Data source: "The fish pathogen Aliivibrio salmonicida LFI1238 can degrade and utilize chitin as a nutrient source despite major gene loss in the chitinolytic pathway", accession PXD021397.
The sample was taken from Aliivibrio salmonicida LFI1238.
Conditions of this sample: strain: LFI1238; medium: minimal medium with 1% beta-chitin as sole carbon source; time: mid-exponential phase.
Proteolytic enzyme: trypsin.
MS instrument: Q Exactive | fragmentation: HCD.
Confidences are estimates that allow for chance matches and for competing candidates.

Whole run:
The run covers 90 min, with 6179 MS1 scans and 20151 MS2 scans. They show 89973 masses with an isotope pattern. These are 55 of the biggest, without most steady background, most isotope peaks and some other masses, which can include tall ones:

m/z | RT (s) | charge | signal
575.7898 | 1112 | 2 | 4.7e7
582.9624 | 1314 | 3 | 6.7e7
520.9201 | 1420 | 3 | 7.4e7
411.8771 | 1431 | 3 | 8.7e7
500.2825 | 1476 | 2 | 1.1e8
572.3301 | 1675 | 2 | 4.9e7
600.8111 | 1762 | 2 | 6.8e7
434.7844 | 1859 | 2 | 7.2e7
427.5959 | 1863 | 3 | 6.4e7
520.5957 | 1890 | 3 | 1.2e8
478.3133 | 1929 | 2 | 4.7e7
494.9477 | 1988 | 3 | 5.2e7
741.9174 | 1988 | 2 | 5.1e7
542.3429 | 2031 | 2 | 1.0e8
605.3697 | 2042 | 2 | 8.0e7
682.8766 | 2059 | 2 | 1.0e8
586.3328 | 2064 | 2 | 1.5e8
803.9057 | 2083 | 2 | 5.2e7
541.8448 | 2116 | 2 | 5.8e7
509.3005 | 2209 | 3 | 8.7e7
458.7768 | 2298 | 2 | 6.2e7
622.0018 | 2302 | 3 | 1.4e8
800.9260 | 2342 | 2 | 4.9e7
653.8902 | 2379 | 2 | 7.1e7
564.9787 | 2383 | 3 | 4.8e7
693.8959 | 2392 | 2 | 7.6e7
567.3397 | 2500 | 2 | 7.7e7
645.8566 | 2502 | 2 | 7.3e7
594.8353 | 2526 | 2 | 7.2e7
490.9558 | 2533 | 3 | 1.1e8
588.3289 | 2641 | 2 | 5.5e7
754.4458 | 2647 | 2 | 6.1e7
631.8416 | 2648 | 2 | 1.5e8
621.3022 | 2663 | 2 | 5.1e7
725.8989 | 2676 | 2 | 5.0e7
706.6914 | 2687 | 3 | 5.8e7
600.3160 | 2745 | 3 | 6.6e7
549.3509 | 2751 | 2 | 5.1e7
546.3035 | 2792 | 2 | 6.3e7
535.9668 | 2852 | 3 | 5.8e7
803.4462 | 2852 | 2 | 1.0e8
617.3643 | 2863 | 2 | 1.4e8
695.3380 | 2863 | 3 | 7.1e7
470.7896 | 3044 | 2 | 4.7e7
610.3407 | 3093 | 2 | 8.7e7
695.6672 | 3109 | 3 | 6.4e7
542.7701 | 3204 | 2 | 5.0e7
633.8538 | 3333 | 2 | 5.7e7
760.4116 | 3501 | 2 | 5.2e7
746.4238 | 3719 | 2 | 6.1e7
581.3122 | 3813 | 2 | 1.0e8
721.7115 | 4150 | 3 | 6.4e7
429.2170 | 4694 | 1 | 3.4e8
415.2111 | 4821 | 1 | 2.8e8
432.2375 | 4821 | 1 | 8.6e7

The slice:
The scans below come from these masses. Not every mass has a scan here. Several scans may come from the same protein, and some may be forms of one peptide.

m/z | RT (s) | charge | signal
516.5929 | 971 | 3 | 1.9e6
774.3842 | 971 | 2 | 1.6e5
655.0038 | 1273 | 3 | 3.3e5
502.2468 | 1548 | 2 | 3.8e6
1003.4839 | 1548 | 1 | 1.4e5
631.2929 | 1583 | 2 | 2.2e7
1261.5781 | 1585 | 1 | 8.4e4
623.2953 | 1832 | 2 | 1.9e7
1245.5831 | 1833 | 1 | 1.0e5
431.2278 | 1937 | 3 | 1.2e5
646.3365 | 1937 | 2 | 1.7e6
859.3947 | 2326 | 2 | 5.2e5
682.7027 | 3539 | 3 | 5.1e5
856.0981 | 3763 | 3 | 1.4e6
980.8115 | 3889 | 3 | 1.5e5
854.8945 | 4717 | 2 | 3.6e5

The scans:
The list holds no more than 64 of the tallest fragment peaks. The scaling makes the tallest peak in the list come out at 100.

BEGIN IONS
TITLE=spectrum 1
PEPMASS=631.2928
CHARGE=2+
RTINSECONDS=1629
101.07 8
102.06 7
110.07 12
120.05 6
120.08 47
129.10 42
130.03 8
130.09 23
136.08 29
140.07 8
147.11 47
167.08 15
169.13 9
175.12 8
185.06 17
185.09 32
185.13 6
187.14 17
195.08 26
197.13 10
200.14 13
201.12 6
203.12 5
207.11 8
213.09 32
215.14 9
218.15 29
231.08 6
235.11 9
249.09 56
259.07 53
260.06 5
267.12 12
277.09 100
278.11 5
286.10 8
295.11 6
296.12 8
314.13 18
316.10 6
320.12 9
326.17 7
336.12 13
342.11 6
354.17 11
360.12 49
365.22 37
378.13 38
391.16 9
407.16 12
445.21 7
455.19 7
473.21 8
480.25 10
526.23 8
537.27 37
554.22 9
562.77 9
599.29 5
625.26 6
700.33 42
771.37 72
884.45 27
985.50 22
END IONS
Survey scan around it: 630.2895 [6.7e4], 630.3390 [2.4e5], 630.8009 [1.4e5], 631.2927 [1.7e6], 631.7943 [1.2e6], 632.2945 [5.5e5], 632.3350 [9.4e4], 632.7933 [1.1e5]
Marked peaks: 147.11 -> y1 | 218.15 -> y2 | 365.22 -> y3 | 480.25 -> y4 | 537.27 -> y5 | 700.33 -> y6 | 771.37 -> y7 | 884.45 -> y8 | 985.50 -> y9 | 277.09 -> b2 | 378.13 -> b3 | 129.10 -> y1-H2O | 130.09 -> y1-NH3 | 200.14 -> y2-H2O | 201.12 -> y2-NH3 | 213.09 -> b2-CH4SO | 259.07 -> b2-H2O | 314.13 -> b3-CH4SO | 360.12 -> b3-H2O | 473.21 -> b4-H2O | 120.05 -> a1 | 249.09 -> a2 | 599.29 -> p-CH4SO 2+ | 185.13 -> internal IA | 187.14 -> internal TI-CO | 197.13 -> internal TI-H2O | 207.11 -> internal AY-CO | 215.14 -> internal TI | 235.11 -> internal AY | 320.12 -> internal GDF | 336.12 -> internal YGD | 391.16 -> internal GDFA | 407.16 -> internal AYGD | 102.06 -> imm. E | 120.08 -> imm. F | 136.08 -> imm. Y
Best candidate: M[Oxidation]ETIAYGDFAK
Confidence: firm, 99%
From: tRNA-binding protein (VSAL_II1003, B6ESR2)

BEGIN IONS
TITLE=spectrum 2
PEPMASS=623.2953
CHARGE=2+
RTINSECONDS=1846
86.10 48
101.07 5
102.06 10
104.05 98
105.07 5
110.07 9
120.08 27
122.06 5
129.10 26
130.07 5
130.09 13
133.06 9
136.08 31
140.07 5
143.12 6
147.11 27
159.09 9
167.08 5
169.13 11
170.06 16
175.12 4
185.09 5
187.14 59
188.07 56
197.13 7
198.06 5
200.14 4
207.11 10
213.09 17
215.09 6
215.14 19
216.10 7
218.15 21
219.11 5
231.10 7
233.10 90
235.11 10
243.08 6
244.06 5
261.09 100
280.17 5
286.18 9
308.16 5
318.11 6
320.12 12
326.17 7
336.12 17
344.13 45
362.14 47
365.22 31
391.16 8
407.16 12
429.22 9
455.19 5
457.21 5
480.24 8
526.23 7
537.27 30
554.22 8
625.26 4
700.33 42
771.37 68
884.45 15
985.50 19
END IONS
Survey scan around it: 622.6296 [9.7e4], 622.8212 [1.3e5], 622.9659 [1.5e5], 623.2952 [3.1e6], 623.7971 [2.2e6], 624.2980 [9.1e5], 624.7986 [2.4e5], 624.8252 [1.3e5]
Against scan 1, the neutral mass is about 16.00 Da lighter. Recurring here: scan 1's y2, y3, y4, y5, y6, y7, y8 and y9. Moved by the same mass: that scan's b2 to 261.09, b3 to 362.14.
Marked peaks: 147.11 -> y1 | 218.15 -> y2 | 365.22 -> y3 | 480.24 -> y4 | 537.27 -> y5 | 700.33 -> y6 | 771.37 -> y7 | 884.45 -> y8 | 985.50 -> y9 | 261.09 -> b2 | 362.14 -> b3 | 129.10 -> y1-H2O | 130.09 -> y1-NH3 | 200.14 -> y2-H2O | 243.08 -> b2-H2O | 344.13 -> b3-H2O | 457.21 -> b4-H2O | 233.10 -> a2 | 187.14 -> internal TI-CO | 197.13 -> internal TI-H2O | 207.11 -> internal AY-CO | 213.09 -> internal ET-H2O | 215.14 -> internal TI | 219.11 -> internal FA | 231.10 -> internal ET | 235.11 -> internal AY | 286.18 -> internal TIA | 320.12 -> internal GDF | 336.12 -> internal YGD | 391.16 -> internal GDFA | 407.16 -> internal AYGD | 86.10 -> imm. L/I | 102.06 -> imm. E | 104.05 -> imm. M | 120.08 -> imm. F | 136.08 -> imm. Y
Best candidate: METIAYGDFAK
Confidence: firm, 99%
From: tRNA-binding protein (VSAL_II1003, B6ESR2)

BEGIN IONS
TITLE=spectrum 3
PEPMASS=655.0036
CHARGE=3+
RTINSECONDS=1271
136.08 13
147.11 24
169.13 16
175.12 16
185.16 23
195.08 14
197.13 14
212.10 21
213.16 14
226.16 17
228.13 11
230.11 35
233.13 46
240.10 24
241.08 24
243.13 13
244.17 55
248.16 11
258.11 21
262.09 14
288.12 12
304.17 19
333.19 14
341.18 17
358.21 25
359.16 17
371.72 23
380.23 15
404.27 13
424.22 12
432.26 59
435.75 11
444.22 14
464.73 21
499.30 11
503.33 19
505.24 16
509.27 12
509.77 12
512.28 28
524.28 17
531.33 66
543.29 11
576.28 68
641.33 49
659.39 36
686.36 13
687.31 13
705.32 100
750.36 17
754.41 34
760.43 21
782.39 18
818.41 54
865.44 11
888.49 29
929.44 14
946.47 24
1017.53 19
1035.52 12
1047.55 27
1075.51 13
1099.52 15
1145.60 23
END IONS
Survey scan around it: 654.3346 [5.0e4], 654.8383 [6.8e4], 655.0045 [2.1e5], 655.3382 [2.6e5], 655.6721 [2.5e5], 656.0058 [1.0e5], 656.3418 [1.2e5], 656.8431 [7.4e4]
Marked peaks: 147.11 -> y1 | 244.17 -> y2 | 358.21 -> y3 | 505.24 -> y4 | 576.28 -> y5 | 705.32 -> y6 | 818.41 -> y7 | 946.47 -> y8 | 1075.51 -> y9 | 333.19 -> b3 | 432.26 -> b4 | 531.33 -> b5 | 659.39 -> b6 | 760.43 -> b7 | 888.49 -> b8 | 1017.53 -> b9 | 509.27 -> b9 2+ | 1145.60 -> b10 | 226.16 -> y2-H2O | 341.18 -> y3-NH3 | 512.28 -> y5-CH4SO | 641.33 -> y6-CH4SO | 687.31 -> y6-H2O | 754.41 -> y7-CH4SO | 929.44 -> y8-NH3 | 464.73 -> y8-H2O 2+ | 371.72 -> b7-H2O 2+ | 435.75 -> b8-H2O 2+ | 404.27 -> a4 | 503.33 -> a5 | 212.10 -> internal NP | 228.13 -> internal VQ | 230.11 -> internal QT | 240.10 -> internal QE-H2O | 243.13 -> internal LE | 258.11 -> internal QE | 262.09 -> internal M[Oxidation]N | 304.17 -> internal GFV | 359.16 -> internal TQE | 509.77 -> b9 2+ iso1
Best candidate: KGFVVQTQEQLEAM[Oxidation]NPK
Confidence: firm, 99%
From: Lipoprotein (VSAL_I1350, B6EKF1)

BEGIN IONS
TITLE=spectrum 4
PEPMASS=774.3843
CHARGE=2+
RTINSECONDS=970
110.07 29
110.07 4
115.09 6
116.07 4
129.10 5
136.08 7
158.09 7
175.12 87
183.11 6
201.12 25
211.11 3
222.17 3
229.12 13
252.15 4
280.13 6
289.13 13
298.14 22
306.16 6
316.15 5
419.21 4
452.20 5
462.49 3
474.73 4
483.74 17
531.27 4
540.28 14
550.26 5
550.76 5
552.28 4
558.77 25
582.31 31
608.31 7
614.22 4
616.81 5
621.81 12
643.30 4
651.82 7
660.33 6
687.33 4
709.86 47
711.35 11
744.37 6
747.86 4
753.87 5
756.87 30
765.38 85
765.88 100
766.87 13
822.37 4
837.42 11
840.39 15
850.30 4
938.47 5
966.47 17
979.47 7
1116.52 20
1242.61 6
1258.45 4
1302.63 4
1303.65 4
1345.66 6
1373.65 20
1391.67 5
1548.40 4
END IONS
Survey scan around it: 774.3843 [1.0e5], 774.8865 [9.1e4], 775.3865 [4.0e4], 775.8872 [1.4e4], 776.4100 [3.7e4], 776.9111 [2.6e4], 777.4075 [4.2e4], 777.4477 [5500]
Marked peaks: 175.12 -> y1 | 306.16 -> y2 | 582.31 -> y4 | 711.35 -> y5 | 840.39 -> y6 | 616.81 -> y9 2+ | 660.33 -> y10 2+ | 709.86 -> y11 2+ | 229.12 -> b2 | 316.15 -> b3 | 552.28 -> b5 | 837.42 -> b7 | 419.21 -> b7 2+ | 966.47 -> b8 | 483.74 -> b8 2+ | 540.28 -> b9 2+ | 1242.61 -> b10 | 621.81 -> b10 2+ | 1373.65 -> b11 | 687.33 -> b11 2+ | 158.09 -> y1-NH3 | 289.13 -> y2-NH3 | 452.20 -> y3-NH3 | 822.37 -> y6-H2O | 979.47 -> y7-NH3 | 1116.52 -> y8-NH3 | 558.77 -> y8-NH3 2+ | 1302.63 -> y10-NH3 | 651.82 -> y10-NH3 2+ | 211.11 -> b2-H2O | 298.14 -> b3-H2O | 474.73 -> b8-H2O 2+ | 531.27 -> b9-H2O 2+ | 201.12 -> a2 | 938.47 -> a8 | 1345.66 -> a11 | 765.38 -> p-H2O 2+ | 765.88 -> p-NH3 2+ | 110.07 -> imm. H | 136.08 -> imm. Y
Best candidate: EVSVHREEIYMR
Confidence: firm, 99%
From: Translational regulator CsrA (csrA, B6ENI1)

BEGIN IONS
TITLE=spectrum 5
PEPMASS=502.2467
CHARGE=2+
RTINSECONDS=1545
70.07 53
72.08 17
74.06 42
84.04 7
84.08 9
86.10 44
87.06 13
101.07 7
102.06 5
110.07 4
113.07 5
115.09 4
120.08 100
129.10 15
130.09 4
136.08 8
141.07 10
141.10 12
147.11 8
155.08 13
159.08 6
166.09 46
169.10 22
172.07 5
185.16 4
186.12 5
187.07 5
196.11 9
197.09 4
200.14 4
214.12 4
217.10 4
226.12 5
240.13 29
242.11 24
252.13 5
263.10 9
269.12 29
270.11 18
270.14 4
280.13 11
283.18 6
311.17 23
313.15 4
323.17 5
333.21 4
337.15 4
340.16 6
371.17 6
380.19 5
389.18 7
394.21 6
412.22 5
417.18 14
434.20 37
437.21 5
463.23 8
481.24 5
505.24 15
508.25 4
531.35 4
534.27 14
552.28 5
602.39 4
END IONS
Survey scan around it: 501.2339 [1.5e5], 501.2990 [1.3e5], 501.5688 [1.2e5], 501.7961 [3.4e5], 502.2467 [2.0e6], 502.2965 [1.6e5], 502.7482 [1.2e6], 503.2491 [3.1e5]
Marked peaks: 166.09 -> y1 | 280.13 -> y2 | 337.15 -> y3 | 434.20 -> y4 | 505.24 -> y5 | 159.08 -> b2 | 263.10 -> y2-NH3 | 417.18 -> y4-NH3 | 141.07 -> b2-H2O | 242.11 -> b3-H2O | 481.24 -> b6-H2O | 552.28 -> b7-H2O | 141.10 -> internal PA-CO | 155.08 -> internal PG | 169.10 -> internal PA | 172.07 -> internal GN | 214.12 -> internal AAA | 226.12 -> internal APG | 240.13 -> internal PAA | 252.13 -> internal TPA-H2O | 269.12 -> internal PGN | 270.14 -> internal TPA | 311.17 -> internal PAAA | 340.16 -> internal APGN | 70.07 -> imm. P | 74.06 -> imm. T | 87.06 -> imm. N | 120.08 -> imm. F
Best candidate: GTTPAAAPGNF
Confidence: good, 95%
From: Translational regulator CsrA (csrA, B6ENI1)

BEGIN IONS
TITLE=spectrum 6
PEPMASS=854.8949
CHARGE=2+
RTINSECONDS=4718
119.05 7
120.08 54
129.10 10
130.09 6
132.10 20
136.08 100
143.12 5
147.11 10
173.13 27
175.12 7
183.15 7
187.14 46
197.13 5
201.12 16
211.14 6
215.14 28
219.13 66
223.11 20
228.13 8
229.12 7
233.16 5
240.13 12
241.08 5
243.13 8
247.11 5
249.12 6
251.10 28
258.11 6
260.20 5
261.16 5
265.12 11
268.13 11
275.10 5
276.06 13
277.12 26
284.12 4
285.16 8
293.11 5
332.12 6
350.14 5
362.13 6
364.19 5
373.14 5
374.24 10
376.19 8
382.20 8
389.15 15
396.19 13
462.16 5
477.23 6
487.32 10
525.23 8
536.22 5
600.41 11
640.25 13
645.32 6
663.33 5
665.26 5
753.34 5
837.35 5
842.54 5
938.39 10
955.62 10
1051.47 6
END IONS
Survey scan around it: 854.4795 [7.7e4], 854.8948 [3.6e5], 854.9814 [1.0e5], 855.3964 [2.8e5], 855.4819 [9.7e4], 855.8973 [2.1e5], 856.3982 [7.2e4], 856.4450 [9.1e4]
Marked peaks: 132.10 -> y1 | 219.13 -> y2 | 382.20 -> y3 | 215.14 -> b2 | 477.23 -> b4 | 663.33 -> b6 | 938.39 -> b8 | 1051.47 -> b9 | 201.12 -> y2-H2O | 364.19 -> y3-H2O | 197.13 -> b2-H2O | 645.32 -> b6-H2O | 187.14 -> a2 | 223.11 -> internal YS-CO | 229.12 -> internal DL | 233.16 -> internal LF-CO | 249.12 -> internal FE-CO | 251.10 -> internal YS | 261.16 -> internal LF | 265.12 -> internal EY-CO | 275.10 -> internal EY-H2O | 276.06 -> internal C[Carbamidomethyl]D | 277.12 -> internal FE | 293.11 -> internal EY | 332.12 -> internal FDS-H2O | 350.14 -> internal FDS | 376.19 -> internal LFD | 389.15 -> internal C[Carbamidomethyl]DL | 462.16 -> internal DSVC[Carbamidomethyl] | 536.22 -> internal C[Carbamidomethyl]DLF | 120.08 -> imm. F | 136.08 -> imm. Y
Best candidate: TLFDSVC[Carbamidomethyl]DLFEYSI
Confidence: firm, 99%
From: Arginine repressor (argR, B6EL38)

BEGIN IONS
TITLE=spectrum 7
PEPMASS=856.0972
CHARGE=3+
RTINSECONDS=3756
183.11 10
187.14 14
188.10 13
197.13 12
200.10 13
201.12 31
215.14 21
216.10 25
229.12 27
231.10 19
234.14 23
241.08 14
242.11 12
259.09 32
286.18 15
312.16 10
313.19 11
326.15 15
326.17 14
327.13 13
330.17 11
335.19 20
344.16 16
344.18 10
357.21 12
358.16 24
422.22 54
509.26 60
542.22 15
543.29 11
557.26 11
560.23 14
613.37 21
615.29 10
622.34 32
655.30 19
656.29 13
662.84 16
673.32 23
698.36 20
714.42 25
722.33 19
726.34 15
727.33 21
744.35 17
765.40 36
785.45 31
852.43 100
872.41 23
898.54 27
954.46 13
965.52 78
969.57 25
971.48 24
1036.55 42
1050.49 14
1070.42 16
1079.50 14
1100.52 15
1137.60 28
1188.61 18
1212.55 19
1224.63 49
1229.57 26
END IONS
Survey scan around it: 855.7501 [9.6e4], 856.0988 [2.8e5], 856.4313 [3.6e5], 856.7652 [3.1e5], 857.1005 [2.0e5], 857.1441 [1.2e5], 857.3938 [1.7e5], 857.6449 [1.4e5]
Marked peaks: none made
Best candidate: no reliable match

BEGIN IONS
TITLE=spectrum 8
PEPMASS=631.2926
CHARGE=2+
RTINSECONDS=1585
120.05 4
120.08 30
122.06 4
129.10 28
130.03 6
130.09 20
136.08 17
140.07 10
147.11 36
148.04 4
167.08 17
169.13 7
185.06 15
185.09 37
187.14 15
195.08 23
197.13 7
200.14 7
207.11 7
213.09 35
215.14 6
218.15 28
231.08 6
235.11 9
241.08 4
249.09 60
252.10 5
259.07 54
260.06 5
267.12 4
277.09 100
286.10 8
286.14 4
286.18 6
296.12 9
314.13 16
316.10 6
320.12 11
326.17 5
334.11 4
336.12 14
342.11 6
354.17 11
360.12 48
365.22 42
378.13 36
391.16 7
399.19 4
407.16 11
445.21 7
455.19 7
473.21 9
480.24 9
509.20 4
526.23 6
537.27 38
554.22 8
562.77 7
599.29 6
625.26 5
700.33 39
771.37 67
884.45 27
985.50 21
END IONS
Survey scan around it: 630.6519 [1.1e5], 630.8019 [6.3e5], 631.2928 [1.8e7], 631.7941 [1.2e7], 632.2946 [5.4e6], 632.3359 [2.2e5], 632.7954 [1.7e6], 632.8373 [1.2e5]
Same precursor as scan 1. Shared peaks include that scan's y2, y3, y4, y5, y6, y7, y8 and y9.
Marked peaks: 147.11 -> y1 | 218.15 -> y2 | 365.22 -> y3 | 480.24 -> y4 | 537.27 -> y5 | 700.33 -> y6 | 771.37 -> y7 | 884.45 -> y8 | 985.50 -> y9 | 277.09 -> b2 | 378.13 -> b3 | 129.10 -> y1-H2O | 130.09 -> y1-NH3 | 200.14 -> y2-H2O | 213.09 -> b2-CH4SO | 259.07 -> b2-H2O | 314.13 -> b3-CH4SO | 360.12 -> b3-H2O | 473.21 -> b4-H2O | 120.05 -> a1 | 249.09 -> a2 | 599.29 -> p-CH4SO 2+ | 187.14 -> internal TI-CO | 197.13 -> internal TI-H2O | 207.11 -> internal AY-CO | 215.14 -> internal TI | 235.11 -> internal AY | 286.18 -> internal TIA | 320.12 -> internal GDF | 336.12 -> internal YGD | 391.16 -> internal GDFA | 407.16 -> internal AYGD | 120.08 -> imm. F | 136.08 -> imm. Y
Best candidate: M[Oxidation]ETIAYGDFAK
Confidence: firm, 99%
From: tRNA-binding protein (VSAL_II1003, B6ESR2)

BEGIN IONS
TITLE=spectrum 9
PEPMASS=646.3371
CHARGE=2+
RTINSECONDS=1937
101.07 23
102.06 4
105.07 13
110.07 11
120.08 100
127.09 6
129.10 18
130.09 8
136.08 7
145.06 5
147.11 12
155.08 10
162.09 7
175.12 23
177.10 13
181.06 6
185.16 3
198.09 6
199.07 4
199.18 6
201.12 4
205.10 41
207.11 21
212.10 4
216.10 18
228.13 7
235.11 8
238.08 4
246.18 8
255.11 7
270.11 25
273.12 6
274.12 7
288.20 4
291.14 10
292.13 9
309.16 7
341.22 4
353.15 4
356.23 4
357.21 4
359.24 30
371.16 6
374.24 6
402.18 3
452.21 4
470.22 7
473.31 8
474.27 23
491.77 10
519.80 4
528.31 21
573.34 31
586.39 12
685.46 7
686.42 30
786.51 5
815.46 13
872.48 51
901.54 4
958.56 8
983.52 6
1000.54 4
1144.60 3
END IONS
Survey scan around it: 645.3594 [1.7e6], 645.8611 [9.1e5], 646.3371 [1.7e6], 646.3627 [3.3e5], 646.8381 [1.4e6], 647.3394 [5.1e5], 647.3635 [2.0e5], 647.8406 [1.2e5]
Marked peaks: 175.12 -> y1 | 288.20 -> y2 | 359.24 -> y3 | 474.27 -> y4 | 573.34 -> y5 | 686.42 -> y6 | 815.46 -> y7 | 872.48 -> y8 | 1000.54 -> y9 | 1144.60 -> y11 | 205.10 -> b2 | 292.13 -> b3 | 983.52 -> y9-NH3 | 491.77 -> y9-H2O 2+ | 274.12 -> b3-H2O | 402.18 -> b4-H2O | 177.10 -> a2 | 145.06 -> internal GS | 198.09 -> internal SQ-H2O | 216.10 -> internal SQ | 255.11 -> internal GSQ-H2O | 273.12 -> internal GSQ | 101.07 -> imm. Q | 102.06 -> imm. E | 120.08 -> imm. F
Best candidate: FGSQGEIVDALR
Confidence: firm, 99%
From: Arginine repressor (argR, B6EL38)
Probably co-isolated: FSPGDTVIVQVK (2+, m/z 645.36): 147.11 -> y1 | 235.11 -> b2 | 246.18 -> y2 | 374.24 -> y3 | 473.31 -> y4 | 586.39 -> y5 | 685.46 -> y6 | 786.51 -> y7 | 901.54 -> y8 | 958.56 -> y9

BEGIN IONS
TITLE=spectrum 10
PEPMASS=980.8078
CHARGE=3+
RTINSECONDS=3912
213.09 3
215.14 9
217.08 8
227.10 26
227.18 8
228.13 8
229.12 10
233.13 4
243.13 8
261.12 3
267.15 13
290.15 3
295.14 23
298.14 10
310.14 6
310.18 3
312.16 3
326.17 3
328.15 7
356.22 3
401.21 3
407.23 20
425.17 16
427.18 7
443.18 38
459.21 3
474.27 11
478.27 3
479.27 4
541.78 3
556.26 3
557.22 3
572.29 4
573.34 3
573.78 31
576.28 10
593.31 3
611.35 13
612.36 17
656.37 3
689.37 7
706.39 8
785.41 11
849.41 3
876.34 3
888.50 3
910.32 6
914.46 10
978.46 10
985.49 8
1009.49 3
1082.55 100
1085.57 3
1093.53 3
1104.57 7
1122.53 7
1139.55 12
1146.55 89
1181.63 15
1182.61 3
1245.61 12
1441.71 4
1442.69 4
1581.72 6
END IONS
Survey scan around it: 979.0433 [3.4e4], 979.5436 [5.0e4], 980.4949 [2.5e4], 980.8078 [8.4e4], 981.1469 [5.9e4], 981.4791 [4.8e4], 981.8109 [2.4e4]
Marked peaks: none made
Best candidate: none found

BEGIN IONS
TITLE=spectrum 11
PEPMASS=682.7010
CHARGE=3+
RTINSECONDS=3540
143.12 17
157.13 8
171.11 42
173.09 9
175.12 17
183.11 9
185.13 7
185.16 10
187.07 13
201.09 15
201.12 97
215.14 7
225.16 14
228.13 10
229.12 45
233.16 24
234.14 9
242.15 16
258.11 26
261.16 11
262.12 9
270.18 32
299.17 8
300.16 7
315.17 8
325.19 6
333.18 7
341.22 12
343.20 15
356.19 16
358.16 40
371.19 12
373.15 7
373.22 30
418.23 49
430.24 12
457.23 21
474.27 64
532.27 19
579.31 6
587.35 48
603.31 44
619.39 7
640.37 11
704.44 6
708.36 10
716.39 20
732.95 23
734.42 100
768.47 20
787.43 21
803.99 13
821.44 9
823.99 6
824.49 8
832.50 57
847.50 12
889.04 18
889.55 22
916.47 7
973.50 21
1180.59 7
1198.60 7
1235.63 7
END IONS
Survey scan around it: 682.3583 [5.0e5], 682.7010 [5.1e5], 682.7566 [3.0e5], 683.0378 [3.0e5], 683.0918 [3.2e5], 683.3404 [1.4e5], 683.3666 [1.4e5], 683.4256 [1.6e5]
Marked peaks: 175.12 -> y1 | 373.22 -> y3 | 474.27 -> y4 | 587.35 -> y5 | 734.42 -> y6 | 847.50 -> y7 | 1235.63 -> y11 | 201.09 -> b2 | 258.11 -> b3 | 371.19 -> b4 | 640.37 -> b7 | 1198.60 -> b13 | 356.19 -> y3-NH3 | 1180.59 -> b13-H2O | 173.09 -> a2 | 343.20 -> a4 | 228.13 -> internal VAG | 270.18 -> internal LGV | 300.16 -> internal EGI | 341.22 -> internal GILG
Best candidate: AEGILGVVAGDDTIFITPTR with an M+1 precursor
Confidence: firm, 99%
From: Arginine repressor (argR, B6EL38)

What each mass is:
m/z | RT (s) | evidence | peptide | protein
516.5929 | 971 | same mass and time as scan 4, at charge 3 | EVSVHREEIYMR | csrA
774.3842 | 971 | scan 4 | EVSVHREEIYMR | csrA
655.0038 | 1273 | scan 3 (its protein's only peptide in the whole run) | KGFVVQTQEQLEAM[Oxidation]NPK | Lipoprotein (B6EKF1) (rests on one peptide)
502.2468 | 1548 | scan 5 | GTTPAAAPGNF | csrA
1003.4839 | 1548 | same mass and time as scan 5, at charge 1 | GTTPAAAPGNF | csrA
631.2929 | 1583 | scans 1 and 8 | M[Oxidation]ETIAYGDFAK | tRNA-binding protein (B6ESR2)
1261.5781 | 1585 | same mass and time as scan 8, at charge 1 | M[Oxidation]ETIAYGDFAK | tRNA-binding protein (B6ESR2)
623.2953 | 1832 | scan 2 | METIAYGDFAK | tRNA-binding protein (B6ESR2)
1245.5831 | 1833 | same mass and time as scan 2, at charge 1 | METIAYGDFAK | tRNA-binding protein (B6ESR2)
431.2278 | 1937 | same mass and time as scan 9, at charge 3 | FGSQGEIVDALR | argR
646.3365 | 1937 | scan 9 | FGSQGEIVDALR | argR
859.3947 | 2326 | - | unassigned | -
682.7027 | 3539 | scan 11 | AEGILGVVAGDDTIFITPTR with an M+1 precursor | argR
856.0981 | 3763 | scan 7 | unassigned | -
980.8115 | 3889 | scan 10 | unassigned | -
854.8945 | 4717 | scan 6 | TLFDSVC[Carbamidomethyl]DLFEYSI | argR

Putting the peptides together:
- Scans 4 and 5: 2 peptides of Translational regulator CsrA (csrA, B6ENI1). These scans cover residues 39-50 and 56-66 of its 66 residues.
- Scans 6, 9 and 11: 3 peptides of Arginine repressor (argR, B6EL38). These scans cover residues 23-34, 118-137 and 143-156 of its 156 residues.